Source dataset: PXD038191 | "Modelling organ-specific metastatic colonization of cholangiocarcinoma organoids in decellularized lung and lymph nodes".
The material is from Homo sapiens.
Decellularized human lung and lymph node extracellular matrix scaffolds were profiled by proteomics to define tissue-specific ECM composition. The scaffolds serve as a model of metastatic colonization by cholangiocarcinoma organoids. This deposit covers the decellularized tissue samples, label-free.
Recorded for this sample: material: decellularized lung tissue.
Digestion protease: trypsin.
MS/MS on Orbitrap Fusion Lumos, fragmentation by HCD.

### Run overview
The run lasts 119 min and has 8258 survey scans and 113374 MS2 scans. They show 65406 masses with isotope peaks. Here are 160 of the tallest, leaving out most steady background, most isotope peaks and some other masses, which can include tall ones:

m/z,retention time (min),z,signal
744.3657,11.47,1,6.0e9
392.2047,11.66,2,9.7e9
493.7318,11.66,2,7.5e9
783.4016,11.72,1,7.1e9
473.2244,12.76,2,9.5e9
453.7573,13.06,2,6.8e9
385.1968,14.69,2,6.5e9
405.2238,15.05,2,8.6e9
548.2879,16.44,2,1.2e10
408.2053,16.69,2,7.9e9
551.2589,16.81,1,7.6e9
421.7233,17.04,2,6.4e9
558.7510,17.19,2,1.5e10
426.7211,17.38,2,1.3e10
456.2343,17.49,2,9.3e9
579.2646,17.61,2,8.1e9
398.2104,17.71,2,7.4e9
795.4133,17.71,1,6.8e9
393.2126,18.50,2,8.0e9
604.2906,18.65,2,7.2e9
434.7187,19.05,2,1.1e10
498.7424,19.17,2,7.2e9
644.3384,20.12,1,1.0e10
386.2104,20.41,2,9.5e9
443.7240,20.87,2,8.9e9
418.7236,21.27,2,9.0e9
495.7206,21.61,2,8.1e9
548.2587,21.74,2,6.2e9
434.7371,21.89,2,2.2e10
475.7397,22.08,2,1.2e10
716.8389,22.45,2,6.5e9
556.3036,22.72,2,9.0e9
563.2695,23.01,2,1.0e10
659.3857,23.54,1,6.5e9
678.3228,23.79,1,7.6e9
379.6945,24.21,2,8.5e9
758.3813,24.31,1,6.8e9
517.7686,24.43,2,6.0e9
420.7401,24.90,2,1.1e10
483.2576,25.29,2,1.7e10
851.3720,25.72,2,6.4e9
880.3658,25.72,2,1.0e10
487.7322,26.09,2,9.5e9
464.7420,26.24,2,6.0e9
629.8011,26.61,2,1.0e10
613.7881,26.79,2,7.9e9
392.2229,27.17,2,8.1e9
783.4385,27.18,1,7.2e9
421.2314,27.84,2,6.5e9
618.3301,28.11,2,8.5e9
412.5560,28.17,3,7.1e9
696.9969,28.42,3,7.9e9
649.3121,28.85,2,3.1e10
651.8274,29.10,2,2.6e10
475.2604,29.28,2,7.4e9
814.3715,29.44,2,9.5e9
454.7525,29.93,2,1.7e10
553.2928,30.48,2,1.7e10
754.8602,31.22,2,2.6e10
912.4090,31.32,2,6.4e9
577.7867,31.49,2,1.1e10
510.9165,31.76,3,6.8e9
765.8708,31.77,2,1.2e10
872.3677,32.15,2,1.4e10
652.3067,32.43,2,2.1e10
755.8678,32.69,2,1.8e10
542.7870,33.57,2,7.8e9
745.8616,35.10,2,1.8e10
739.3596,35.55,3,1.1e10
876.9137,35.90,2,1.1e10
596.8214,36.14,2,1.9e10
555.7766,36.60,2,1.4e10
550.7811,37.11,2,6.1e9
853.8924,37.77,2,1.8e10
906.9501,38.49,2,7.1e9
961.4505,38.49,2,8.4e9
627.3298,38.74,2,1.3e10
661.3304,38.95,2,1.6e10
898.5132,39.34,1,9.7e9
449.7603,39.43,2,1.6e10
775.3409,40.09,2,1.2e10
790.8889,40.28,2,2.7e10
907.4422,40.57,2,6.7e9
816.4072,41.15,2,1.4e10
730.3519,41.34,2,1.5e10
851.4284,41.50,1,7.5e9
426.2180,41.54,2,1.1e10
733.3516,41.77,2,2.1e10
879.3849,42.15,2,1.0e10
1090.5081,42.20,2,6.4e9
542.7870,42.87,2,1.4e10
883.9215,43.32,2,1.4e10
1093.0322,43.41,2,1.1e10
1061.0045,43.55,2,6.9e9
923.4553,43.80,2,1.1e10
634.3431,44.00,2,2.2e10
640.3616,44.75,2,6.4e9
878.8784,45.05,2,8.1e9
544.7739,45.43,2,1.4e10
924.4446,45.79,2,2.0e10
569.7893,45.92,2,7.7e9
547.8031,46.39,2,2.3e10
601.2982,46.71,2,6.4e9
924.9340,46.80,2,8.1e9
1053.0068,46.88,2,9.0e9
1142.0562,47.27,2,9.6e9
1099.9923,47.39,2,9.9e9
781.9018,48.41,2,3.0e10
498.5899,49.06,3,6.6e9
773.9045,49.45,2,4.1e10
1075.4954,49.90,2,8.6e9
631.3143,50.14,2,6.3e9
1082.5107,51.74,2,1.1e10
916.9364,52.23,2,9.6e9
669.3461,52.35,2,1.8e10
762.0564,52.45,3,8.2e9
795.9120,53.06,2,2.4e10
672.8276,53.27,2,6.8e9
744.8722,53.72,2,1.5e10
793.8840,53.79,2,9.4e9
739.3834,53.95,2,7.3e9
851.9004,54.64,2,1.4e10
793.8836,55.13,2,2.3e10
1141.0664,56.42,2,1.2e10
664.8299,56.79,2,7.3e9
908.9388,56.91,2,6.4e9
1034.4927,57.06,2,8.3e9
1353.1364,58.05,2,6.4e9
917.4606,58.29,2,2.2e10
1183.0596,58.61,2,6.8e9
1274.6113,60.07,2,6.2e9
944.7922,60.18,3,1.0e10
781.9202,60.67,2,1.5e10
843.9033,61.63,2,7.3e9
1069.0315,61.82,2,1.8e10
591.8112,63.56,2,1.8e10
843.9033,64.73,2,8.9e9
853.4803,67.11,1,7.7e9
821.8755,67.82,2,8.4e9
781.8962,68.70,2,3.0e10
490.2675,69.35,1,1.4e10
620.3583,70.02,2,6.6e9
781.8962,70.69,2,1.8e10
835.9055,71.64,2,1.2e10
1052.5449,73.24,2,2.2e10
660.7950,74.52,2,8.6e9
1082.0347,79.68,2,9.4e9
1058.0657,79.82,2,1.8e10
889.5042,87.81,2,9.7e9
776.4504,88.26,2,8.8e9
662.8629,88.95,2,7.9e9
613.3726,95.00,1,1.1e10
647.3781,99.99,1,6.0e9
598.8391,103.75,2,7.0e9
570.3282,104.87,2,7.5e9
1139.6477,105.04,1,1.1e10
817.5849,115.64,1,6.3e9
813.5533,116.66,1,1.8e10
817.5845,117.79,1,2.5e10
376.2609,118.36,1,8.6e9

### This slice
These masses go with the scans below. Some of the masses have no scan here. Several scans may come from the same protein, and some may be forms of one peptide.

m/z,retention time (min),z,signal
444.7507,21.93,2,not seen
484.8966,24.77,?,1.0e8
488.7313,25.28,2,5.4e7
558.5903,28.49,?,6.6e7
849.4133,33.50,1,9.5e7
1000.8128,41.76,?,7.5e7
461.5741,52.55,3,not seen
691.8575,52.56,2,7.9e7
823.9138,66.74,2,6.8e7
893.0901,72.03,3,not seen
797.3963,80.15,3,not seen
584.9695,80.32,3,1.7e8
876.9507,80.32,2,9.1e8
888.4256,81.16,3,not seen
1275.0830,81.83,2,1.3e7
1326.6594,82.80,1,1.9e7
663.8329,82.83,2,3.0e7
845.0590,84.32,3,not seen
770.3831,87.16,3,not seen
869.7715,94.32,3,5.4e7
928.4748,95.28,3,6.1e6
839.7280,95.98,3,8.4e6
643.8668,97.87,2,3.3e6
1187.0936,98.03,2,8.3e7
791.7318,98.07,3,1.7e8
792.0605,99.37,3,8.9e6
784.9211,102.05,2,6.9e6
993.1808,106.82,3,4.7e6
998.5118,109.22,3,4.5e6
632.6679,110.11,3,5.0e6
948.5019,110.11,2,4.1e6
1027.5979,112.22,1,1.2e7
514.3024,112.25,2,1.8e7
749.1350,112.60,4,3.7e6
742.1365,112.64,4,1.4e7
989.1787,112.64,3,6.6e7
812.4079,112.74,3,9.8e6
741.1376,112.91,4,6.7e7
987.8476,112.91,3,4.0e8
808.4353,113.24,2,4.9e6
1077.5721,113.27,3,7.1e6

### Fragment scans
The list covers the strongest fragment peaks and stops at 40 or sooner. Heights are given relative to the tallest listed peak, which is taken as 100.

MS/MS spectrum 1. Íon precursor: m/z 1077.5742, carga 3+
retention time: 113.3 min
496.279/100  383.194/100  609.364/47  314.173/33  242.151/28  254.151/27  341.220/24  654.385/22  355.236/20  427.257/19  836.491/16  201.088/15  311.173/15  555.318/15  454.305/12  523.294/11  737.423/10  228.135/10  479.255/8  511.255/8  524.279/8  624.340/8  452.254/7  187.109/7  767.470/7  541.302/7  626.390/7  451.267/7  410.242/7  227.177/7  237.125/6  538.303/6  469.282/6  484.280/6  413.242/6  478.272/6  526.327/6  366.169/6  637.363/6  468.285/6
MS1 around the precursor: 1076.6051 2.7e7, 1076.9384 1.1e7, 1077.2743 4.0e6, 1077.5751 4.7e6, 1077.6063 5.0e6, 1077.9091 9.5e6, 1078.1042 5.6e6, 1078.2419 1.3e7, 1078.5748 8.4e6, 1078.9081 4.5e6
Ion assignments: -
First choice: unknown

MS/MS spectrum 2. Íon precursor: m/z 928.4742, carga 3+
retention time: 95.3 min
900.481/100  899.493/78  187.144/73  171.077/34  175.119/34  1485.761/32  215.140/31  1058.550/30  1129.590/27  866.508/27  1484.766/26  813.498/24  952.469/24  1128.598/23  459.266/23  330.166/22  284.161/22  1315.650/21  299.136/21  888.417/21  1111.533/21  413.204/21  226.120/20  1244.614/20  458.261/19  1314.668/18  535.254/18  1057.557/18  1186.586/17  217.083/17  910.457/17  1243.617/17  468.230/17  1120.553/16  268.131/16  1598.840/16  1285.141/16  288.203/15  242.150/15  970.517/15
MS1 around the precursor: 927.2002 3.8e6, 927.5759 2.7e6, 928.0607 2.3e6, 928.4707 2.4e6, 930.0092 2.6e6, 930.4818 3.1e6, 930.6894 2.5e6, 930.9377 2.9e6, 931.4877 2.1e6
Ion assignments:
mz,ion
175.119,y(1)
288.203,y(2)
900.481,y(8)
1058.550,y(10)
1129.590,y(11)
1244.614,y(12)
1315.650,y(13)
1485.761,y(15)
1598.840,y(16)
1120.553,y(22) 2+
1285.141,y(25) 2+
215.140,b(2)
284.161,b(3)-H2O
413.204,b(4)-H2O
187.144,a(2)
217.083,int SE
242.150,int GLA
330.166,int LSE
First choice: TLSELMSQTGHLGLAN(deam)ASAPSGEQ(deam)LLR (80%)
Protein: Laminin subunit alpha-5 (LAMA5, O15230), if the peptide is right

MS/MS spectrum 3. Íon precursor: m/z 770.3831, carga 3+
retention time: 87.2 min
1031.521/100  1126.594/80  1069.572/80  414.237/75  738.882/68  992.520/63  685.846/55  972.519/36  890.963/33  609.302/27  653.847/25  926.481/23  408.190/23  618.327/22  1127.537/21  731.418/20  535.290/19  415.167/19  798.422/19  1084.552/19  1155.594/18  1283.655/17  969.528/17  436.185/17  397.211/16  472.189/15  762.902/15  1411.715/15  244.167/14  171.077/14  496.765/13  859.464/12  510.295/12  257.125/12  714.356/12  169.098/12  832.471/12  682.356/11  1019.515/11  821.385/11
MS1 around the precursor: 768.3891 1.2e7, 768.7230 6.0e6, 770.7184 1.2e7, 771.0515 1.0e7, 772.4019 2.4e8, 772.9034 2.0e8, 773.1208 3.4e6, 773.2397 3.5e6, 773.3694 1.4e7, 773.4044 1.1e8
Ion assignments:
mz,ion
731.418,y(6)
832.471,y(7)
969.528,y(8)
1084.552,y(9)
1155.594,y(10)
1283.655,y(11)
1411.715,y(12)
762.902,y(13) 2+
798.422,y(14) 2+
890.963,y(16) 2+
926.481,y(17) 2+
1019.515,y(19) 2+
First choice: AAEDAAGQALQQADHTWATVVR (99%)
Protein: Laminin subunit alpha-5 (LAMA5, O15230)

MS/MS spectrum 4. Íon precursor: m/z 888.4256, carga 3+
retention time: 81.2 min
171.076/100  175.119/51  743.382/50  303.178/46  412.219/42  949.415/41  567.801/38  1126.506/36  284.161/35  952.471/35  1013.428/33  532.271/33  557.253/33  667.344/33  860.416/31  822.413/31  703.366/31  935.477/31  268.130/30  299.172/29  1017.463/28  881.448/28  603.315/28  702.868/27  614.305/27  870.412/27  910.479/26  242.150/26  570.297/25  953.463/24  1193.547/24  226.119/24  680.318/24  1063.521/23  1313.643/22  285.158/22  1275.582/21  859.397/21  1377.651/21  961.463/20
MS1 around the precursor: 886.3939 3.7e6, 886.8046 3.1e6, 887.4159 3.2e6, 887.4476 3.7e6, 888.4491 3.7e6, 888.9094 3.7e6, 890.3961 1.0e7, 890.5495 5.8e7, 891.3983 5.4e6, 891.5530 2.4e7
Ion assignments:
mz,ion
680.318,y(6)
1013.428,y(9)
1126.506,y(10)
614.305,b(5)
822.413,b(7)
935.477,b(8)
532.271,b(9) 2+
567.801,b(10) 2+
603.315,b(11) 2+
667.344,b(12) 2+
702.868,b(13) 2+
949.415,y(9)-CH4SO
226.119,b(2)-H2O
703.366,b(13) 2+ isotope
First choice: KDQLEAHIQAAQAMLAM(ox)DTDETSK isolated at M+2 (90%)
Protein: Laminin subunit alpha-5 (LAMA5, O15230)

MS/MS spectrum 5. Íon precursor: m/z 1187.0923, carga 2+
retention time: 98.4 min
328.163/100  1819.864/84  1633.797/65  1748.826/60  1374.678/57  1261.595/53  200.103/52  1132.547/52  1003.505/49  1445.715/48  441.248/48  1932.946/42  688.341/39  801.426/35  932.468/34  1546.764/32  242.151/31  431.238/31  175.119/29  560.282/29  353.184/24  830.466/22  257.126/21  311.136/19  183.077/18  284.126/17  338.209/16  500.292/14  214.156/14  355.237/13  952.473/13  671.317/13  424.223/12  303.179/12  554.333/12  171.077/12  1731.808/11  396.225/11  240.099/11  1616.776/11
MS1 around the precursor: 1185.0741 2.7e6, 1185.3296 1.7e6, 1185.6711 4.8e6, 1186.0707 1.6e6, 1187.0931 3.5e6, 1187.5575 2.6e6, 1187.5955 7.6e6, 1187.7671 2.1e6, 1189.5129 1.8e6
Ion assignments:
mz,ion
175.119,y(1)
303.179,y(2)
431.238,y(3)
560.282,y(4)
688.341,y(5)
801.426,y(6)
932.468,y(7)
1003.505,y(8)
1132.547,y(9)
1261.595,y(10)
1374.678,y(11)
1445.715,y(12)
1546.764,y(13)
1633.797,y(14)
1748.826,y(15)
1819.864,y(16)
1932.946,y(17)
200.103,b(2)
328.163,b(3)
441.248,b(4)
554.333,b(5)
671.317,y(5)-NH3
1616.776,y(14)-NH3
1731.808,y(15)-NH3
183.077,b(2)-NH3
311.136,b(3)-NH3
424.223,b(4)-NH3
214.156,int QL-CO
242.151,int QL
257.126,int QQ
355.237,int QLL
First choice: AQQLLAN(deam)STALEEAMLQEQQR (90%)
Protein: Laminin subunit alpha-5 (LAMA5, O15230)

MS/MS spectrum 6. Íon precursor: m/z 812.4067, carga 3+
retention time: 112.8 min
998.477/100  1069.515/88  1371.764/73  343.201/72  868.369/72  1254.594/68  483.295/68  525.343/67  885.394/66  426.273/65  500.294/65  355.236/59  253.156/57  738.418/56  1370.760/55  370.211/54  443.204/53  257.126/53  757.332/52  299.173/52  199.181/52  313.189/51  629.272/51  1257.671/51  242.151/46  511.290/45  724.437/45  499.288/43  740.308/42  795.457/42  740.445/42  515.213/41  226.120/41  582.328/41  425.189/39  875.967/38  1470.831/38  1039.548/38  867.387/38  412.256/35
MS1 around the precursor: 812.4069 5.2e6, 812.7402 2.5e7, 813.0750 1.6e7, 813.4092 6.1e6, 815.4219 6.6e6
Ion assignments:
mz,ion
443.204,y(3)
629.272,y(5)
757.332,y(6)
885.394,y(7)
998.477,y(8)
1069.515,y(9)
1254.594,y(11)
355.236,b(3)
426.273,b(4)
525.343,b(5)
724.437,b(7)
1039.548,b(10)
740.308,y(6)-NH3
867.387,y(7)-H2O
868.369,y(7)-NH3
199.181,a(2)
242.151,int LQ
257.126,int QQ
299.173,int QAV
313.189,int LQA
370.211,int LQQ
412.256,int LQAV
First choice: ILQAVQAAEDAAGQALQQADHTW (99%)
Protein: Laminin subunit alpha-5 (LAMA5, O15230)

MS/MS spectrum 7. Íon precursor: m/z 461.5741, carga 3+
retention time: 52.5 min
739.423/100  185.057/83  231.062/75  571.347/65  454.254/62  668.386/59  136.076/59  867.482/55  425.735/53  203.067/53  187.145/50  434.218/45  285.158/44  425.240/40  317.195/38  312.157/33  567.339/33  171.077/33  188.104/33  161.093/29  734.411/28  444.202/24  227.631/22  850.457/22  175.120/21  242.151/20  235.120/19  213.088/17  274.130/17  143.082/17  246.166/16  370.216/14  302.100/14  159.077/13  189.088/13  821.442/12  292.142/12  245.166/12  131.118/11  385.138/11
Ion assignments:
mz,ion
175.120,y(1)
317.195,y(3)
454.254,y(4)
227.631,y(4) 2+
567.339,y(5)
668.386,y(6)
739.423,y(7)
370.216,y(7) 2+
867.482,y(8)
231.062,b(2)
302.100,b(3)
850.457,y(8)-NH3
425.240,y(8)-H2O 2+
425.735,y(8)-NH3 2+
385.138,b(4)-H2O
203.067,a(2)
143.082,int AA
242.151,int LQ
First choice: DN(deam)ATLQATLHAAR (95%)
Protein: Laminin subunit alpha-5 (LAMA5, O15230)

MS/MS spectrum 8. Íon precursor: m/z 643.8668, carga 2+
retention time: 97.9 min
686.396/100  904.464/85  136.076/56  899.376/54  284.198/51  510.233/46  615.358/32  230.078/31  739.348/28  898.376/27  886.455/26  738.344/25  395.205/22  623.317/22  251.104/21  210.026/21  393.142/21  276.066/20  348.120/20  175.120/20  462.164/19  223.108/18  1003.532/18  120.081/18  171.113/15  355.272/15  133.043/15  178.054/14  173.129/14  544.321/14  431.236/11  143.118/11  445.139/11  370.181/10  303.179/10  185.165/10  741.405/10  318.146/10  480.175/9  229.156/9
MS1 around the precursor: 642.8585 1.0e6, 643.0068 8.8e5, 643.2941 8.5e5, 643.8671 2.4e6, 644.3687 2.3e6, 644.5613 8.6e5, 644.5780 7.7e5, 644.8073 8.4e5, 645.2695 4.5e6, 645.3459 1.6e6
Ion assignments:
mz,ion
175.120,y(1)
303.179,y(3)
431.236,y(4)
544.321,y(5)
615.358,y(6)
686.396,y(7)
904.464,y(8)
1003.532,y(9)
171.113,b(2)
284.198,b(3)
143.118,a(2)
First choice: LGLVW(diox)AALQGAR (90%)
Protein: Laminin subunit alpha-5 (LAMA5, O15230)

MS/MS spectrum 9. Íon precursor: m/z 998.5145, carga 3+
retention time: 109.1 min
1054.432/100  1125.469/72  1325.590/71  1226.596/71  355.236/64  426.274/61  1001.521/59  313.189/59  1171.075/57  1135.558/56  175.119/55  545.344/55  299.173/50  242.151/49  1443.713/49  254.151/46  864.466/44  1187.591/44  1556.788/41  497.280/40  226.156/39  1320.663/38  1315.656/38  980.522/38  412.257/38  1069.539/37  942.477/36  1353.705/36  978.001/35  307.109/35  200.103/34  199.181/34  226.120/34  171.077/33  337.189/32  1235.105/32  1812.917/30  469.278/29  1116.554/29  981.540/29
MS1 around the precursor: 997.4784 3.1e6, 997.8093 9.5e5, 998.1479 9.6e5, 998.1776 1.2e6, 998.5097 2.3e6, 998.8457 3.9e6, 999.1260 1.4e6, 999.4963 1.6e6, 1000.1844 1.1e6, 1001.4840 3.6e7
Relative to scan 6, this peptide measures about 558.32 Da heavier. Recurring here: scan 6's b(3) and b(4). Moved by the same mass: that scan's y(3) to 1001.521 (y(8) here), y(5) to 1187.591 (y(10) here), y(6) to 1315.656 (y(11) here), y(7) to 1443.713 (y(12) here), y(8) to 1556.788 (y(13) here).
Ion assignments:
mz,ion
175.119,y(1)
545.344,y(5)
864.466,y(7)
1001.521,y(8)
1116.554,y(9)
1187.591,y(10)
1315.656,y(11)
1443.713,y(12)
1556.788,y(13)
1812.917,y(16)
942.477,y(17) 2+
978.001,y(18) 2+
1135.558,y(21) 2+
1171.075,y(22) 2+
1235.105,y(23) 2+
355.236,b(3)
426.274,b(4)
1226.596,y(23)-NH3 2+
199.181,a(2)
200.103,int QA
242.151,int LQ
299.173,int QAV
313.189,int LQA
412.257,int LQAV
First choice: ILQAVQAAEDAAGQALQQADHTW(diox)ATVVR (85%)
Protein: Laminin subunit alpha-5 (LAMA5, O15230)

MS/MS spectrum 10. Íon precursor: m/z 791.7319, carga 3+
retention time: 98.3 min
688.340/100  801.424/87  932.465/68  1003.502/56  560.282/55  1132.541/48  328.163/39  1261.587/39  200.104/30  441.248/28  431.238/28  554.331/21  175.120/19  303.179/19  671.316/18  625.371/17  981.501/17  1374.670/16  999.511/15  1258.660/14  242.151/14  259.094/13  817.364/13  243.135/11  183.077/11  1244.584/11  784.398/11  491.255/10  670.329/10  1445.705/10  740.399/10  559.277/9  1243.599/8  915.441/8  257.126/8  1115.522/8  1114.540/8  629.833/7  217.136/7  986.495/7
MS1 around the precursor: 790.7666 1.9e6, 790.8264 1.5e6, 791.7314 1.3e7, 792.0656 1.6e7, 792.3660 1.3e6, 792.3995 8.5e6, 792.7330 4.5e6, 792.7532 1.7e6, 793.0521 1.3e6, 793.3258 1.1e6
The same neutral mass as scan 5, in a different charge state and at about the same time. The peaks in common include that scan's y(5), y(6), y(7), y(8), y(9), y(10), y(11) and y(12).
Ion assignments:
mz,ion
175.120,y(1)
303.179,y(2)
431.238,y(3)
560.282,y(4)
688.340,y(5)
801.424,y(6)
932.465,y(7)
1003.502,y(8)
1132.541,y(9)
1261.587,y(10)
1374.670,y(11)
1445.705,y(12)
200.104,b(2)
328.163,b(3)
441.248,b(4)
554.331,b(5)
625.371,b(6)
740.399,b(7)
999.511,b(10)
670.329,y(5)-H2O
671.316,y(5)-NH3
784.398,y(6)-NH3
915.441,y(7)-NH3
1114.540,y(9)-H2O
1115.522,y(9)-NH3
183.077,b(2)-NH3
981.501,b(10)-H2O
242.151,int QL
243.135,int LE
257.126,int QQ
259.094,int EE
First choice: AQQLLAN(deam)STALEEAMLQEQQR (98%)
Protein: Laminin subunit alpha-5 (LAMA5, O15230)

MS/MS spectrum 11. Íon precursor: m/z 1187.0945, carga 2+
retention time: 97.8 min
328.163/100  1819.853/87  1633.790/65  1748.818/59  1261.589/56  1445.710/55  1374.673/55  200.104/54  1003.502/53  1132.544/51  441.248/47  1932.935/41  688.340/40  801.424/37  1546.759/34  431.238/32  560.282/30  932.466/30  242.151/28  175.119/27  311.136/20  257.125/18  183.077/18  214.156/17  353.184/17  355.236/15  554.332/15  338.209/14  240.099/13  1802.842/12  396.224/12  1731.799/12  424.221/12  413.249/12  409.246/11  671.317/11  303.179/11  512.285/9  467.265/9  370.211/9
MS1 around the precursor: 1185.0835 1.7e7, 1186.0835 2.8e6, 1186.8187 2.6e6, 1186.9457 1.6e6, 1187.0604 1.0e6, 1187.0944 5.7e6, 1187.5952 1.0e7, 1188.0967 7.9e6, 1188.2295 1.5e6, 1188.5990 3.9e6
The same neutral mass as scan 10, in a different charge state and at about the same time. Recurring here: scan 10's y(5), y(6), y(7), y(8), y(9), y(10), y(11) and y(12).
Ion assignments:
mz,ion
175.119,y(1)
303.179,y(2)
431.238,y(3)
560.282,y(4)
688.340,y(5)
801.424,y(6)
932.466,y(7)
1003.502,y(8)
1132.544,y(9)
1261.589,y(10)
1374.673,y(11)
1445.710,y(12)
1546.759,y(13)
1633.790,y(14)
1748.818,y(15)
1819.853,y(16)
1932.935,y(17)
200.104,b(2)
328.163,b(3)
441.248,b(4)
554.332,b(5)
671.317,y(5)-NH3
1731.799,y(15)-NH3
1802.842,y(16)-NH3
183.077,b(2)-NH3
311.136,b(3)-NH3
424.221,b(4)-NH3
413.249,a(4)
214.156,int QL-CO
242.151,int QL
257.125,int QQ
355.236,int QLL
370.211,int QQL
First choice: AQQLLAN(deam)STALEEAMLQEQQR (99%)
Protein: Laminin subunit alpha-5 (LAMA5, O15230)

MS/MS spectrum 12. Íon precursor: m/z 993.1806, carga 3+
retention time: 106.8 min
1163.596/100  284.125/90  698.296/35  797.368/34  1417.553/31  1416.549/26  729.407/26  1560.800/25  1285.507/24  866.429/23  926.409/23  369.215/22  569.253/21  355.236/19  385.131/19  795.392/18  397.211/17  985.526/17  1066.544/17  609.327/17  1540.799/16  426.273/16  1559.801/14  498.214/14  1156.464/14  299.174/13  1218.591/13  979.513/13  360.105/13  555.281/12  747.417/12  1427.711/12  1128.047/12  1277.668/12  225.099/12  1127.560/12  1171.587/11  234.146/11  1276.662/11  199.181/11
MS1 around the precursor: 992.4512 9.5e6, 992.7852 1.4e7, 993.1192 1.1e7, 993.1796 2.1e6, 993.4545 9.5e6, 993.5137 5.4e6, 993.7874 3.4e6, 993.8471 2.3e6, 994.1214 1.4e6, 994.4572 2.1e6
Ion assignments:
mz,ion
747.417,y(6)
985.526,y(8)
1171.587,y(10)
1427.711,y(12)
1540.799,y(13)
1127.560,y(21) 2+
355.236,b(3)
426.273,b(4)
729.407,y(6)-H2O
1218.591,y(23)-NH3 2+
199.181,a(2)
299.174,int QAV
First choice: ILQAVQAAEDAAGQALQQADHTW(ox)ATVVR (35%)
Protein: Laminin subunit alpha-5 (LAMA5, O15230), if the peptide is right

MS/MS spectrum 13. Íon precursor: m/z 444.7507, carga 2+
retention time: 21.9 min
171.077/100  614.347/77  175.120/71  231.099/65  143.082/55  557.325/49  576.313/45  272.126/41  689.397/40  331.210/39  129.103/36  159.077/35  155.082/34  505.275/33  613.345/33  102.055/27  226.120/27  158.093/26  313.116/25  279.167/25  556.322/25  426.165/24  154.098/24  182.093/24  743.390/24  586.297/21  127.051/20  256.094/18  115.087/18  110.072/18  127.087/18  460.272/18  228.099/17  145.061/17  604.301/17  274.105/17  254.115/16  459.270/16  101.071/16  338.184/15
Ion assignments:
mz,ion
175.120,y(1)
505.275,y(4)
576.313,y(5)
689.397,y(6)
158.093,y(1)-NH3
743.390,y(7)-NH3
182.093,b(2)-H2O
101.071,a(1)
First choice: QALATQTR (99%)
Protein: Laminin subunit alpha-5 (LAMA5, O15230)

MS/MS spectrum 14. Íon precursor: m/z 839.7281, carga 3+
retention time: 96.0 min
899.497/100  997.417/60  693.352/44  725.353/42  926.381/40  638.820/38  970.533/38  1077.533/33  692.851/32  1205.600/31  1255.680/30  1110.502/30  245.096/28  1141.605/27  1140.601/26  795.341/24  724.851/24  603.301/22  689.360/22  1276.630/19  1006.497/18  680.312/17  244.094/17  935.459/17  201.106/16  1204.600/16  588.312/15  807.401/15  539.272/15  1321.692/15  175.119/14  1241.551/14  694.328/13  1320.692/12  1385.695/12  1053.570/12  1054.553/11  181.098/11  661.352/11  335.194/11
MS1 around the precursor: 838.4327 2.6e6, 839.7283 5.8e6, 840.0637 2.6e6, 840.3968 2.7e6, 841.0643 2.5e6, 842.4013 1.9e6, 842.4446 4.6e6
Ion assignments:
mz,ion
335.194,y(3)
680.312,y(6)
795.341,y(7)
926.381,y(8)
997.417,y(9)
1110.502,y(10)
1241.551,y(11)
244.094,b(2)
807.401,b(7)
935.459,b(8)
1006.497,b(9)
1077.533,b(10)
539.272,b(10) 2+
1205.600,b(11)
603.301,b(11) 2+
1276.630,b(12)
638.820,b(12) 2+
First choice: DQLEAHIQAAQAMLAMDTDETSK (99%)
Protein: Laminin subunit alpha-5 (LAMA5, O15230)

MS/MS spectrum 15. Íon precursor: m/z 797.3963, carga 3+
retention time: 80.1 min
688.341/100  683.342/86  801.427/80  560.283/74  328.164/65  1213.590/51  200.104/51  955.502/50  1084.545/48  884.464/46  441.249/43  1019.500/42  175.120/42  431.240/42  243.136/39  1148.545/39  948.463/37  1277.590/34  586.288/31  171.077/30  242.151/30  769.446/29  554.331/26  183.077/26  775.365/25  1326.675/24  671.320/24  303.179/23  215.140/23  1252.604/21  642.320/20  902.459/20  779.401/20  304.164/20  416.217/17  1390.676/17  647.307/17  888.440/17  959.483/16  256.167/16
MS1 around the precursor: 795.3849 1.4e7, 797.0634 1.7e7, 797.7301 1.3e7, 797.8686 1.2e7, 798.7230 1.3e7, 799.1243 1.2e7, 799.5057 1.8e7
Ion assignments:
mz,ion
175.120,y(1)
303.179,y(2)
431.240,y(3)
560.283,y(4)
688.341,y(5)
801.427,y(6)
948.463,y(7)
1019.500,y(8)
1148.545,y(9)
1277.590,y(10)
1390.676,y(11)
200.104,b(2)
328.164,b(3)
441.249,b(4)
554.331,b(5)
671.320,y(5)-NH3
884.464,y(7)-CH4SO
955.502,y(8)-CH4SO
1084.545,y(9)-CH4SO
1213.590,y(10)-CH4SO
1326.675,y(11)-CH4SO
183.077,b(2)-NH3
215.140,int LE-CO
242.151,int QL
243.136,int LE
First choice: AQQLLAN(deam)STALEEAM(ox)LQEQQR isolated at M+1 (90%)
Protein: Laminin subunit alpha-5 (LAMA5, O15230)

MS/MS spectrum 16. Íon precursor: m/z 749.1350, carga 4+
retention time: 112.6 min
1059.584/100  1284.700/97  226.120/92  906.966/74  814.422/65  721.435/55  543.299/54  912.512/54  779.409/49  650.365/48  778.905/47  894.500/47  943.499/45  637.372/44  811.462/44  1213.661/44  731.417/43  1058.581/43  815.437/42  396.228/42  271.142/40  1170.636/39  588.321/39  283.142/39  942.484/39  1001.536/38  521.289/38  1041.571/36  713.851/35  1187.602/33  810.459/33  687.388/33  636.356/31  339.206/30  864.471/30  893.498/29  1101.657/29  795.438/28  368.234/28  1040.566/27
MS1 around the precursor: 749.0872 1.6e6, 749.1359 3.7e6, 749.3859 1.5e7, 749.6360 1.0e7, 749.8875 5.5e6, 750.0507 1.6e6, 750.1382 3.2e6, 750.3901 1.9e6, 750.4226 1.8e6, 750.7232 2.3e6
Ion assignments:
mz,ion
864.471,y(7)
1001.536,y(8)
1187.602,y(10)
778.905,y(13) 2+
814.422,y(14) 2+
906.966,y(16) 2+
942.484,y(17) 2+
713.851,y(12)-NH3 2+
271.142,int QAA
779.409,y(13) 2+ isotope
First choice: ILQAVQAAEDAAGQALQQADHTW(diox)ATVVR (35%)
Protein: Laminin subunit alpha-5 (LAMA5, O15230), if the peptide is right

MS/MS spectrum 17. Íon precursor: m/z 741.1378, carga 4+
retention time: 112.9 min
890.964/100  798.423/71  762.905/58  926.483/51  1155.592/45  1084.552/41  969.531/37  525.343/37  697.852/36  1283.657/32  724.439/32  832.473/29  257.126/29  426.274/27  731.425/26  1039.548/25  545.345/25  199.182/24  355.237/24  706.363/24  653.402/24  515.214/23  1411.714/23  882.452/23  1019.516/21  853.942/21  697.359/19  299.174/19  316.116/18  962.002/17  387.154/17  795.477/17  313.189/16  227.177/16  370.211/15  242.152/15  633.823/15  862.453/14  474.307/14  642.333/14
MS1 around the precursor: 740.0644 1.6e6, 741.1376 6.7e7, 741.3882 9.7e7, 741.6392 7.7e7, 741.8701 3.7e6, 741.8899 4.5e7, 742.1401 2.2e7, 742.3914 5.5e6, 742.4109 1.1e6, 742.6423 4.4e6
Compared with scan 9, this peptide measures about 32.00 Da lighter. Recurring here: that scan's b(3), b(4) and y(5). Moved by the same mass: that scan's y(7) to 832.473, y(8) to 969.531, y(9) to 1084.552, y(10) to 1155.592, y(11) to 1283.657.
Ion assignments:
mz,ion
474.307,y(4)
545.345,y(5)
731.425,y(6)
832.473,y(7)
969.531,y(8)
1084.552,y(9)
1155.592,y(10)
1283.657,y(11)
642.333,y(11) 2+
1411.714,y(12)
706.363,y(12) 2+
762.905,y(13) 2+
798.423,y(14) 2+
862.453,y(15) 2+
890.964,y(16) 2+
926.483,y(17) 2+
962.002,y(18) 2+
1019.516,y(19) 2+
227.177,b(2)
355.237,b(3)
426.274,b(4)
525.343,b(5)
653.402,b(6)
724.439,b(7)
795.477,b(8)
1039.548,b(10)
633.823,y(11)-NH3 2+
697.359,y(12)-H2O 2+
697.852,y(12)-NH3 2+
853.942,y(15)-NH3 2+
882.452,y(16)-NH3 2+
199.182,a(2)
242.152,int LQ
257.126,int QQ
299.174,int QAV
313.189,int LQA
316.116,int AED
370.211,int LQQ
387.154,int AAED
First choice: ILQAVQAAEDAAGQALQQADHTWATVVR (99%)
Protein: Laminin subunit alpha-5 (LAMA5, O15230)

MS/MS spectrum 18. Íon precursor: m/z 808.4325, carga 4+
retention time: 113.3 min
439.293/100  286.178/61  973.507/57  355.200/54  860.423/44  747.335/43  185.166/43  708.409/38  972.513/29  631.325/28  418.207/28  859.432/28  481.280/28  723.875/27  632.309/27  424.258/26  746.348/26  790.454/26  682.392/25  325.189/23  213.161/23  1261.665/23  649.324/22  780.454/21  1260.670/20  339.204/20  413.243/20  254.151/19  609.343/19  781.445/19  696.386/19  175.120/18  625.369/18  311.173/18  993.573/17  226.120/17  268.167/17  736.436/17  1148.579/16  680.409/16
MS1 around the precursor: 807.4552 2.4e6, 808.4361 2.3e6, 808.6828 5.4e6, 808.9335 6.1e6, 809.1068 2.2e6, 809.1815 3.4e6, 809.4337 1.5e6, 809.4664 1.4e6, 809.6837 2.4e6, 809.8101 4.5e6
Ion assignments:
mz,ion
175.120,y(1)
418.207,y(3)
632.309,y(5)
747.335,y(6)
860.423,y(7)
973.507,y(8)
1260.670,y(11)
213.161,b(2)
413.243,b(4)
1148.579,b(11)
1261.665,b(12)
631.325,b(12) 2+
723.875,b(14) 2+
185.166,a(2)
First choice: LVEAAEAHAQQLGQLALNLSSIILDVN(deam)QDR (85%)
Protein: Laminin subunit alpha-5 (LAMA5, O15230)

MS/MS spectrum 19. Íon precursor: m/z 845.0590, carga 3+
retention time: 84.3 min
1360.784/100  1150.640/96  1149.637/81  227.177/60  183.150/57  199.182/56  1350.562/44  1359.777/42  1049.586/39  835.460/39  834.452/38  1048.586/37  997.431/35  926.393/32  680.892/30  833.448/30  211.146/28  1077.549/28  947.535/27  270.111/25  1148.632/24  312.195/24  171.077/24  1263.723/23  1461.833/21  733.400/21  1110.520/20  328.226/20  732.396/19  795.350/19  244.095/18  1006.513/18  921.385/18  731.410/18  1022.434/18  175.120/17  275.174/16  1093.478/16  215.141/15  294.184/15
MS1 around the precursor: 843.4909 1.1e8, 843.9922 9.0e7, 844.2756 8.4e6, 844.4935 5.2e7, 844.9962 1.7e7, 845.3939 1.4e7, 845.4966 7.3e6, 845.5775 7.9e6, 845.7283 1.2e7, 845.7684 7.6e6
Compared with scan 14, this peptide measures about 15.99 Da heavier. Recurring here: that scan's b(2), b(9), b(10), y(7), y(8), y(9) and y(10).
Ion assignments:
mz,ion
795.350,y(7)
926.393,y(8)
997.431,y(9)
1110.520,y(10)
244.095,b(2)
1006.513,b(9)
1077.549,b(10)
First choice: DQLEAHIQAAQAM(ox)LAMDTDETSK (90%)
Protein: Laminin subunit alpha-5 (LAMA5, O15230)

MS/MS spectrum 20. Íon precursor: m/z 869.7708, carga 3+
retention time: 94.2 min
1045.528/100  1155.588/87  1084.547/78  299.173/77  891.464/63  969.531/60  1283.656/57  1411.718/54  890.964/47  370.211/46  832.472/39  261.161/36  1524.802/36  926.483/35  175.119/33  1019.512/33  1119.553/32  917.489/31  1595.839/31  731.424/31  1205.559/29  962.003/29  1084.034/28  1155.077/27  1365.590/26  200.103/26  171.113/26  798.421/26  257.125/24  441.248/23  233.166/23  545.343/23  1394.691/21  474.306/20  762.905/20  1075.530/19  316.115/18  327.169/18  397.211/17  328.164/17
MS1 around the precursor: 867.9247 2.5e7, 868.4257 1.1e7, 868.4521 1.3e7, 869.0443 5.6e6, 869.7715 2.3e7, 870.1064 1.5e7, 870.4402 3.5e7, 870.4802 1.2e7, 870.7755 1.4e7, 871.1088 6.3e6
Compared with scan 3, this peptide measures about 298.16 Da heavier. Recurring here: scan 3's y(10), y(11), y(12), y(13) 2+, y(14) 2+, y(16) 2+, y(17) 2+ and y(19) 2+.
Ion assignments:
mz,ion
175.119,y(1)
474.306,y(4)
545.343,y(5)
731.424,y(6)
832.472,y(7)
969.531,y(8)
1155.588,y(10)
1283.656,y(11)
1411.718,y(12)
1524.802,y(13)
762.905,y(13) 2+
1595.839,y(14)
798.421,y(14) 2+
890.964,y(16) 2+
926.483,y(17) 2+
962.003,y(18) 2+
1019.512,y(19) 2+
1084.034,y(20) 2+
1119.553,y(21) 2+
1155.077,y(22) 2+
171.113,b(2)
299.173,b(3)
370.211,b(4)
441.248,b(5)
1394.691,y(12)-NH3
1075.530,y(20)-NH3 2+
200.103,int QA
257.125,int QQ
316.115,int AED
328.164,int QQA
891.464,y(16) 2+ isotope
First choice: AVQAAEDAAGQALQQADHTWATVVR (99%)
Protein: Laminin subunit alpha-5 (LAMA5, O15230)

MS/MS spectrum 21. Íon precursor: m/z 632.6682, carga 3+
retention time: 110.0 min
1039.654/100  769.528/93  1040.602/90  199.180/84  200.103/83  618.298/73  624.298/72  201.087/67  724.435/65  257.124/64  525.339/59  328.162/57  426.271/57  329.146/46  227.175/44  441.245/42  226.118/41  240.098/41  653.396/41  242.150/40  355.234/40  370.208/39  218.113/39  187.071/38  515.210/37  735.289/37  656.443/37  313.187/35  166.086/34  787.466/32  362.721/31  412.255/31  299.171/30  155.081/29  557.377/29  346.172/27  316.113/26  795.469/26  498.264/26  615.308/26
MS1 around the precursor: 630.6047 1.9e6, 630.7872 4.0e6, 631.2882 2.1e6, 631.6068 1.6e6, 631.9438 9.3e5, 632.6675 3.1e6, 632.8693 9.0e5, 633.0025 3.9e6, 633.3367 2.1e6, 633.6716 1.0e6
Relative to scan 6, this peptide measures about 539.22 Da lighter. The peaks in common include that scan's b(3), b(4), b(5) and b(7). Moved by the same mass: scan 6's y(6) to 218.113 (y(2) here), y(7) to 346.172 (y(3) here).
Ion assignments:
mz,ion
218.113,y(2)
346.172,y(3)
227.175,b(2)
355.234,b(3)
426.271,b(4)
525.339,b(5)
653.396,b(6)
724.435,b(7)
795.469,b(8)
200.103,y(2)-H2O
201.087,y(2)-NH3
328.162,y(3)-H2O
329.146,y(3)-NH3
441.245,y(4)-H2O
199.180,a(2)
257.124,int AGQ
299.171,int QAV
313.187,int LQA
316.113,int AED
370.208,int LQQ
412.255,int LQAV
First choice: ILQAVQAAEDAAGQALQQA (99%)
Protein: Laminin subunit alpha-5 (LAMA5, O15230)

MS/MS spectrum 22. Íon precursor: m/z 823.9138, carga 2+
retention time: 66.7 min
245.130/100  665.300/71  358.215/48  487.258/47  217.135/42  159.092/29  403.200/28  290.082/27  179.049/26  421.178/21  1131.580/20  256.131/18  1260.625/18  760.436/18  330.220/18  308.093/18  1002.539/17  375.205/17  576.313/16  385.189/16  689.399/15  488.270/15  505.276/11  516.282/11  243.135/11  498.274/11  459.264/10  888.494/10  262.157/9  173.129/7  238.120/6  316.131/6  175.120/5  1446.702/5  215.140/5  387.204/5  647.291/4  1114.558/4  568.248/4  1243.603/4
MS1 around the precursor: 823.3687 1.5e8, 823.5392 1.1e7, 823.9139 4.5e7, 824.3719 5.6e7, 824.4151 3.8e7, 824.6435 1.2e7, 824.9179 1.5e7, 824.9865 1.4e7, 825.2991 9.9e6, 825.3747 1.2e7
Compared with scan 13, the neutral mass is about 758.33 Da heavier. Shared peaks include that scan's y(1), y(4), y(5) and y(6).
Ion assignments:
mz,ion
175.120,y(1)
505.276,y(4)
576.313,y(5)
689.399,y(6)
760.436,y(7)
888.494,y(8)
1002.539,y(9)
1131.580,y(10)
1260.625,y(11)
1446.702,y(12)
387.204,b(3)
1243.603,b(11)
1114.558,y(10)-NH3
173.129,a(2)
159.092,Imm-W
First choice: SLWEENQALATQTR (99%)
Protein: Laminin subunit alpha-5 (LAMA5, O15230)

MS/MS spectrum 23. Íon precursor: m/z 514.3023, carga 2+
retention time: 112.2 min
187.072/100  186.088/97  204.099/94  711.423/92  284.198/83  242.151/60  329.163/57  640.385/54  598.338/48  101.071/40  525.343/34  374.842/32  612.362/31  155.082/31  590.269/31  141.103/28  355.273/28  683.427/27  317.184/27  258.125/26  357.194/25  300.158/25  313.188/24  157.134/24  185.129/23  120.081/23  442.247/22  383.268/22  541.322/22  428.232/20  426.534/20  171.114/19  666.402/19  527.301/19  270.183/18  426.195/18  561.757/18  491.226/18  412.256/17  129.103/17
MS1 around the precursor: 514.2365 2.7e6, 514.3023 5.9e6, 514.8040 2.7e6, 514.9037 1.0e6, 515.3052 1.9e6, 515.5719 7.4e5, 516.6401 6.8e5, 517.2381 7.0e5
Ion assignments:
mz,ion
204.099,y(2)
317.184,y(3)
171.114,b(2)
284.198,b(3)
383.268,b(4)
640.385,b(6)
711.423,b(7)
186.088,y(2)-H2O
187.072,y(2)-NH3
300.158,y(3)-NH3
355.273,a(4)
683.427,a(7)
270.183,int GLV
313.188,int ALQ
329.163,int WAA
357.194,int VWA
428.232,int VWAA
442.247,int WAAL
101.071,Imm-Q
First choice: LGLVWAALQG (99%)
Protein: Laminin subunit alpha-5 (LAMA5, O15230)

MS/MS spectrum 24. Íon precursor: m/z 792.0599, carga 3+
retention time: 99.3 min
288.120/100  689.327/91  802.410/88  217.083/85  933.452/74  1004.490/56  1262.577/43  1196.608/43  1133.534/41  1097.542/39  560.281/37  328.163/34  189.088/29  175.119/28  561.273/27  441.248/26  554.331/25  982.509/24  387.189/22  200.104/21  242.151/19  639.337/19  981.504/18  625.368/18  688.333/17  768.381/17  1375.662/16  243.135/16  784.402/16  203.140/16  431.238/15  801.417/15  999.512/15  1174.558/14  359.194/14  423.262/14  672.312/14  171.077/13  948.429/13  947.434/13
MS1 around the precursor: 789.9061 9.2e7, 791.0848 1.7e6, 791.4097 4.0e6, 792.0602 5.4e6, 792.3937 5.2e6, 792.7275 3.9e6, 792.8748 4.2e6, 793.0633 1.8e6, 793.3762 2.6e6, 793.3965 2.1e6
Compared with scan 11, this peptide measures about 0.98 Da heavier. Recurring here: scan 11's b(2), b(3), b(4), b(5), y(1), y(3) and y(4). Shifted by that mass: that scan's y(5) to 689.327, y(6) to 802.410, y(7) to 933.452, y(8) to 1004.490, y(9) to 1133.534.
Ion assignments:
mz,ion
175.119,y(1)
431.238,y(3)
560.281,y(4)
689.327,y(5)
802.410,y(6)
933.452,y(7)
1004.490,y(8)
1133.534,y(9)
1262.577,y(10)
1375.662,y(11)
688.333,y(11) 2+
768.381,y(20) 3+
200.104,b(2)
328.163,b(3)
441.248,b(4)
554.331,b(5)
625.368,b(6)
999.512,b(10)
784.402,y(6)-H2O
981.504,b(10)-H2O
171.077,int ST-H2O
189.088,int ST
242.151,int QL
243.135,int LE
387.189,int LAN(deam)S
First choice: AQQLLAN(deam)STALEEAMLQ(deam)EQQR (90%)
Protein: Laminin subunit alpha-5 (LAMA5, O15230)

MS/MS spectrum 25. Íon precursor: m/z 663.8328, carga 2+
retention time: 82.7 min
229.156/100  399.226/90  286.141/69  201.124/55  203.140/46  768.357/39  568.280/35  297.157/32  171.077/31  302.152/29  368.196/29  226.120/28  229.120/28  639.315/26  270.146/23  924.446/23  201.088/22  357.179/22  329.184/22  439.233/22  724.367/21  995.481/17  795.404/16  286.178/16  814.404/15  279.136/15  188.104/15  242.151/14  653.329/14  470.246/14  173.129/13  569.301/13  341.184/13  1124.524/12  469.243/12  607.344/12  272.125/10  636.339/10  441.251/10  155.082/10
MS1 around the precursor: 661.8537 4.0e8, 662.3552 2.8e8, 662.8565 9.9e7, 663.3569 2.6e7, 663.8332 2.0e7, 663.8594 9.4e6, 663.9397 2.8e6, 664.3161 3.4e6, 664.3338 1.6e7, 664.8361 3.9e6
Ion assignments:
mz,ion
203.140,y(2)
229.120,b(2)
286.141,b(3)
357.179,b(4)
653.329,b(7)
724.367,b(8)
795.404,b(9)
924.446,b(10)
995.481,b(11)
1124.524,b(12)
201.124,a(2)
329.184,a(4)
226.120,int GAP
242.151,int LGA
272.125,int AAE
297.157,int APQ
368.196,int APQA
439.233,int PQAAA
568.280,int PQAAAE
First choice: DLGAPQAAAEAELA (99%)
Protein: Laminin subunit alpha-5 (LAMA5, O15230)

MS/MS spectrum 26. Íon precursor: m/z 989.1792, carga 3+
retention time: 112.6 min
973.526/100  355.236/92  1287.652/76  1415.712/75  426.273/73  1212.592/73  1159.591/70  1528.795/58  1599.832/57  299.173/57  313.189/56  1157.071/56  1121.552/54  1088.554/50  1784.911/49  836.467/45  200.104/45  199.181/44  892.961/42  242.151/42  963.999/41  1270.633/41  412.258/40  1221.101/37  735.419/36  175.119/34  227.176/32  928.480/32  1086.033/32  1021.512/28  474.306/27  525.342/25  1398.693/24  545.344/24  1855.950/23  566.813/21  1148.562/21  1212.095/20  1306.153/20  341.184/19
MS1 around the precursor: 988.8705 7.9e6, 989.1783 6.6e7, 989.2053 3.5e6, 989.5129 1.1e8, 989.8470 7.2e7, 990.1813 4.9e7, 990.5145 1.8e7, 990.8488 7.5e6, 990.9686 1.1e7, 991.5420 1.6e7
Against scan 17, this peptide measures about 3.99 Da heavier. The peaks in common include that scan's b(2), b(3), b(4), b(5), y(4) and y(5). Shifted by that mass: that scan's y(6) to 735.419, y(7) to 836.467, y(8) to 973.526, y(9) to 1088.554, y(10) to 1159.591.
Ion assignments:
mz,ion
175.119,y(1)
474.306,y(4)
545.344,y(5)
735.419,y(6)
836.467,y(7)
973.526,y(8)
1088.554,y(9)
1159.591,y(10)
1287.652,y(11)
1415.712,y(12)
1528.795,y(13)
1599.832,y(14)
1784.911,y(16)
892.961,y(16) 2+
1855.950,y(17)
928.480,y(17) 2+
963.999,y(18) 2+
1021.512,y(19) 2+
1086.033,y(20) 2+
1121.552,y(21) 2+
1157.071,y(22) 2+
1221.101,y(23) 2+
1270.633,y(24) 2+
1306.153,y(25) 2+
227.176,b(2)
355.236,b(3)
426.273,b(4)
525.342,b(5)
1398.693,y(12)-NH3
1148.562,y(22)-NH3 2+
1212.095,y(23)-H2O 2+
1212.592,y(23)-NH3 2+
199.181,a(2)
200.104,int QA
242.151,int LQ
299.173,int QAV
313.189,int LQA
412.258,int LQAV
First choice: ILQAVQAAEDAAGQALQQADHTW(kyn)ATVVR (90%)
Protein: Laminin subunit alpha-5 (LAMA5, O15230)

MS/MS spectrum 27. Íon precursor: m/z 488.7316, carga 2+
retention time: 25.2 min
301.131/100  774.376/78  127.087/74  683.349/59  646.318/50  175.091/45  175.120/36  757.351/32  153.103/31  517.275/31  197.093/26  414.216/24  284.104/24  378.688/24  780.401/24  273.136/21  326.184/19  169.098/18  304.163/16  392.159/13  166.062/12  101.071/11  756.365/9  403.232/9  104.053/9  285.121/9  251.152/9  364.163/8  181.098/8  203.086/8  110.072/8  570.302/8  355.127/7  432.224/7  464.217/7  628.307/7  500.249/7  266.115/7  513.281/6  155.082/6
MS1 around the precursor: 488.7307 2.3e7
Ion assignments:
mz,ion
175.120,y(1)
304.163,y(2)
403.232,y(3)
517.275,y(4)
646.318,y(5)
774.376,y(6)
203.086,b(2)
500.249,y(4)-NH3
628.307,y(5)-H2O
756.365,y(6)-H2O
757.351,y(6)-NH3
378.688,y(6)-H2O 2+
175.091,a(2)
101.071,Imm-Q
104.053,Imm-M
First choice: AMQENVER (99%)
Protein: Laminin subunit alpha-5 (LAMA5, O15230)

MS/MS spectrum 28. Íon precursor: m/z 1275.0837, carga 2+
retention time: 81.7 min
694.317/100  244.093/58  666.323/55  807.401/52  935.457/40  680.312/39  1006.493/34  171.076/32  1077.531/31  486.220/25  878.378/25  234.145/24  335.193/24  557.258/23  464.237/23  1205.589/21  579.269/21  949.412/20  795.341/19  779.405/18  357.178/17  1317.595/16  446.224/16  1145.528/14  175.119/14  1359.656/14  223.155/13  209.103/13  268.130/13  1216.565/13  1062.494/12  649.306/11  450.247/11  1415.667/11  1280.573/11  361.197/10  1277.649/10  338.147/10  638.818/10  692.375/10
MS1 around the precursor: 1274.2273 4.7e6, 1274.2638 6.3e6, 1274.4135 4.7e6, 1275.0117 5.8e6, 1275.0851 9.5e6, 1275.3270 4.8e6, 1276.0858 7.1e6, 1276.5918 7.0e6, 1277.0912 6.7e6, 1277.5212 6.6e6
Compared with scan 19, this peptide measures about 16.00 Da heavier. Recurring here: that scan's b(2), b(9), b(10) and y(7).
Ion assignments:
mz,ion
234.145,y(2)
335.193,y(3)
464.237,y(4)
579.269,y(5)
680.312,y(6)
795.341,y(7)
244.093,b(2)
357.178,b(3)
486.220,b(4)
557.258,b(5)
694.317,b(6)
807.401,b(7)
935.457,b(8)
1006.493,b(9)
1077.531,b(10)
1205.589,b(11)
638.818,b(12) 2+
446.224,y(4)-H2O
878.378,y(8)-CH4SO
949.412,y(9)-CH4SO
1062.494,y(10)-CH4SO
1280.573,y(12)-CH4SO
666.323,a(6)
779.405,a(7)
209.103,int AH
338.147,int EAH
450.247,int AHIQ
First choice: DQLEAHIQAAQAM(ox)LAM(ox)DTDETSK (99%)
Protein: Laminin subunit alpha-5 (LAMA5, O15230)

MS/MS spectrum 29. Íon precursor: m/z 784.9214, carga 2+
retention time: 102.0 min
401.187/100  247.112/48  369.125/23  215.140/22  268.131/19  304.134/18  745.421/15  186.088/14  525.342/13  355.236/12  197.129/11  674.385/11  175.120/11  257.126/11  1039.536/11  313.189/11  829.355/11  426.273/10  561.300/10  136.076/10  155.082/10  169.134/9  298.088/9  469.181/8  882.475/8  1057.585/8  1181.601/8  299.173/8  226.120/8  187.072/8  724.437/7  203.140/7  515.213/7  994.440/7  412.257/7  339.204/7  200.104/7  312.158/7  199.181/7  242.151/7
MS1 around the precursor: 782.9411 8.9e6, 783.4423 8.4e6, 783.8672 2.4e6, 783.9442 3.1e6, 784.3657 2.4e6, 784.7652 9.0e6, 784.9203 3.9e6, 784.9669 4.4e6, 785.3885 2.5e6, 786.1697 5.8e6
Against scan 21, the neutral mass is about 327.15 Da lighter. The peaks in common include that scan's b(3), b(4), b(5) and b(7).
Ion assignments:
mz,ion
203.140,y(2)
355.236,b(3)
426.273,b(4)
525.342,b(5)
724.437,b(7)
313.189,y(3)-H2O
199.181,a(2)
First choice: ILQAVQAAEDAAGQAL (90%)
Protein: Laminin subunit alpha-5 (LAMA5, O15230)

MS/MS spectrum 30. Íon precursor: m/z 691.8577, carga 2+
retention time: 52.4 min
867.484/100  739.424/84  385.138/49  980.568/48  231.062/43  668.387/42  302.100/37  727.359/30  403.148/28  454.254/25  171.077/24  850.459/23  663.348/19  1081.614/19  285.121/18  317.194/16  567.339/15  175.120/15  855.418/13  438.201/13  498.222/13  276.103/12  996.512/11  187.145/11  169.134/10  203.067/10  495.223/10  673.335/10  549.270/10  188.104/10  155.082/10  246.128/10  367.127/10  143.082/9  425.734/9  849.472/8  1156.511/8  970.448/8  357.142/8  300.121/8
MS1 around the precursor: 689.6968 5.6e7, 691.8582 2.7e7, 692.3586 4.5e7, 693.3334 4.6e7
The same neutral mass as scan 7, in a different charge state and at about the same time. The peaks in common include scan 7's b(3), y(1), y(3), y(4), y(5), y(6), y(7) and y(8).
Ion assignments:
mz,ion
175.120,y(1)
317.194,y(3)
454.254,y(4)
567.339,y(5)
668.387,y(6)
739.424,y(7)
867.484,y(8)
980.568,y(9)
1081.614,y(10)
231.062,b(2)
302.100,b(3)
403.148,b(4)
849.472,y(8)-H2O
850.459,y(8)-NH3
425.734,y(8)-NH3 2+
385.138,b(4)-H2O
498.222,b(5)-H2O
203.067,a(2)
143.082,int AA
First choice: DN(deam)ATLQATLHAAR (98%)
Protein: Laminin subunit alpha-5 (LAMA5, O15230)

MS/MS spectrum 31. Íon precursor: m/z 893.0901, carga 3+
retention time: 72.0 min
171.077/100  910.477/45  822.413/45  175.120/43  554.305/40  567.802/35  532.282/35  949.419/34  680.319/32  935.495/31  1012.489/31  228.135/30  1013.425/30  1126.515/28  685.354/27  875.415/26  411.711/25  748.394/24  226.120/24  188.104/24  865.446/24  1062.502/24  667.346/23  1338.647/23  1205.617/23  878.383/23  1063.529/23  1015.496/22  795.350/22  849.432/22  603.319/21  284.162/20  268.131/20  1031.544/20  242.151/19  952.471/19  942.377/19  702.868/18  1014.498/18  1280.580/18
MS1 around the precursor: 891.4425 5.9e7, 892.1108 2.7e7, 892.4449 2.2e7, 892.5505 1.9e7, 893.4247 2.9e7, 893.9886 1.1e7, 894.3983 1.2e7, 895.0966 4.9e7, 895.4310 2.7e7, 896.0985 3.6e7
Relative to scan 28, this peptide measures about 128.10 Da heavier. The peaks in common include that scan's y(6) and y(7). Shifted by that mass, divided by the ion's charge: scan 28's b(5) to 685.354 (b(6) here), b(6) to 822.413 (b(7) here), b(7) to 935.495 (b(8) here), b(10) to 1205.617 (b(11) here), b(12) 2+ to 702.868 (b(13) 2+ here).
Ion assignments:
mz,ion
680.319,y(6)
795.350,y(7)
942.377,y(8)
1013.425,y(9)
1126.515,y(10)
685.354,b(6)
822.413,b(7)
411.711,b(7) 2+
935.495,b(8)
532.282,b(9) 2+
567.802,b(10) 2+
1205.617,b(11)
603.319,b(11) 2+
667.346,b(12) 2+
702.868,b(13) 2+
878.383,y(8)-CH4SO
949.419,y(9)-CH4SO
1062.502,y(10)-CH4SO
1280.580,y(12)-CH4SO
226.120,b(2)-H2O
First choice: KDQLEAHIQAAQAM(ox)LAM(ox)DTDETSK (99%)
Protein: Laminin subunit alpha-5 (LAMA5, O15230)

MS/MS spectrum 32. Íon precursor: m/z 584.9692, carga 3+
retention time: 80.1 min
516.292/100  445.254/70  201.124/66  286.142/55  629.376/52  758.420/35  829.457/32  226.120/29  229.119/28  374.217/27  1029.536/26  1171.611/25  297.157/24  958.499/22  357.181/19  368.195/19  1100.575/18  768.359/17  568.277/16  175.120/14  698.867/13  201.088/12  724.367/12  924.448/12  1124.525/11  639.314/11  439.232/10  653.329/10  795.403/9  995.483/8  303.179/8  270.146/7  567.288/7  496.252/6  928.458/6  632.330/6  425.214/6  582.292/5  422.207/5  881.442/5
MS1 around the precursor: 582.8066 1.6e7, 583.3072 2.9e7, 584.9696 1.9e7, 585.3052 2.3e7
Against scan 25, the neutral mass is about 426.23 Da heavier. Shared peaks include that scan's b(3), b(4), b(7), b(8), b(9), b(10), b(11) and b(12). Moved by the same mass: that scan's y(2) to 629.376 (y(6) here).
Ion assignments:
mz,ion
175.120,y(1)
303.179,y(2)
374.217,y(3)
445.254,y(4)
516.292,y(5)
629.376,y(6)
758.420,y(7)
829.457,y(8)
958.499,y(9)
1029.536,y(10)
1100.575,y(11)
1171.611,y(12)
698.867,y(14) 2+
229.119,b(2)
286.142,b(3)
357.181,b(4)
582.292,b(6)
653.329,b(7)
724.367,b(8)
795.403,b(9)
924.448,b(10)
995.483,b(11)
1124.525,b(12)
201.124,a(2)
201.088,int AE
226.120,int PQ
297.157,int APQ
368.195,int APQA
439.232,int PQAAA
568.277,int PQAAAE
First choice: DLGAPQAAAEAELAAAQR (99%)
Protein: Laminin subunit alpha-5 (LAMA5, O15230)

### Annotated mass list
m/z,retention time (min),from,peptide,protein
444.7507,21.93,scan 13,QALATQTR,LAMA5
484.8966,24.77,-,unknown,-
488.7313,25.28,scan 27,AMQENVER,LAMA5
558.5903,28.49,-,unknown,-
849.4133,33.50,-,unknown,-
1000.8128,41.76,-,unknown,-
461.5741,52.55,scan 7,DN(deam)ATLQATLHAAR,LAMA5
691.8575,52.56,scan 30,DN(deam)ATLQATLHAAR,LAMA5
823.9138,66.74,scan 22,SLWEENQALATQTR,LAMA5
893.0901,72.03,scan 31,KDQLEAHIQAAQAM(ox)LAM(ox)DTDETSK,LAMA5
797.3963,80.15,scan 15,AQQLLAN(deam)STALEEAM(ox)LQEQQR isolated at M+1,LAMA5
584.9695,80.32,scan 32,DLGAPQAAAEAELAAAQR,LAMA5
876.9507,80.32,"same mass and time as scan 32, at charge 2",DLGAPQAAAEAELAAAQR,LAMA5
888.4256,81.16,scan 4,KDQLEAHIQAAQAMLAM(ox)DTDETSK isolated at M+2,LAMA5
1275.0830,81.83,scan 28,DQLEAHIQAAQAM(ox)LAM(ox)DTDETSK,LAMA5
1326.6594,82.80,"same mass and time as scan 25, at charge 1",DLGAPQAAAEAELA,LAMA5
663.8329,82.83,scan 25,DLGAPQAAAEAELA,LAMA5
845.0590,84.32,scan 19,DQLEAHIQAAQAM(ox)LAMDTDETSK,LAMA5
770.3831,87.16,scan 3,AAEDAAGQALQQADHTWATVVR,LAMA5
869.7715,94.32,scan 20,AVQAAEDAAGQALQQADHTWATVVR,LAMA5
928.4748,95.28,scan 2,TLSELMSQTGHLGLAN(deam)ASAPSGEQ(deam)LLR (uncertain),"LAMA5, if the peptide is right"
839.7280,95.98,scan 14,DQLEAHIQAAQAMLAMDTDETSK,LAMA5
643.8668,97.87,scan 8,LGLVW(diox)AALQGAR,LAMA5
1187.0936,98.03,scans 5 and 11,AQQLLAN(deam)STALEEAMLQEQQR,LAMA5
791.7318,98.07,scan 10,AQQLLAN(deam)STALEEAMLQEQQR,LAMA5
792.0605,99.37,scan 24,AQQLLAN(deam)STALEEAMLQ(deam)EQQR,LAMA5
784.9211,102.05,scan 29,ILQAVQAAEDAAGQAL,LAMA5
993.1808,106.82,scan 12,ILQAVQAAEDAAGQALQQADHTW(ox)ATVVR (only a guess),"LAMA5, if the peptide is right"
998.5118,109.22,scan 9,ILQAVQAAEDAAGQALQQADHTW(diox)ATVVR,LAMA5
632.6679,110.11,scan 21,ILQAVQAAEDAAGQALQQA,LAMA5
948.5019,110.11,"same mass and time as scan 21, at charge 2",ILQAVQAAEDAAGQALQQA,LAMA5
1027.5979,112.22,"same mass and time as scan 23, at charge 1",LGLVWAALQG,LAMA5
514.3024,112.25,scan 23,LGLVWAALQG,LAMA5
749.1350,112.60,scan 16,ILQAVQAAEDAAGQALQQADHTW(diox)ATVVR (only a guess),"LAMA5, if the peptide is right"
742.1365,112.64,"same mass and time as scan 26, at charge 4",ILQAVQAAEDAAGQALQQADHTW(kyn)ATVVR,LAMA5
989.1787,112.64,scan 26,ILQAVQAAEDAAGQALQQADHTW(kyn)ATVVR,LAMA5
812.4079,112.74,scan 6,ILQAVQAAEDAAGQALQQADHTW,LAMA5
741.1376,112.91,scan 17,ILQAVQAAEDAAGQALQQADHTWATVVR,LAMA5
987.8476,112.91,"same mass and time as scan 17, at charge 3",ILQAVQAAEDAAGQALQQADHTWATVVR,LAMA5
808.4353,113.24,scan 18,LVEAAEAHAQQLGQLALNLSSIILDVN(deam)QDR,LAMA5
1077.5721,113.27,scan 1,unknown,-

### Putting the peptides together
- Scans 3, 4, 5, 6, 7, 8, 9, 10, 11, 13, 14, 15, 17, 18, 19, 20, 21, 22, 23, 24, 25, 26, 27, 28, 29, 30, 31 and 32: 18 peptides of Laminin subunit alpha-5 (LAMA5, O15230). These scans cover residues 2330-2347, 2358-2371, 2422-2434, 2484-2513, 2528-2555, 2562-2594, 2604-2627 and 2652-2659 of its 3695 residues. Scans 2, 12 and 16 may belong here too.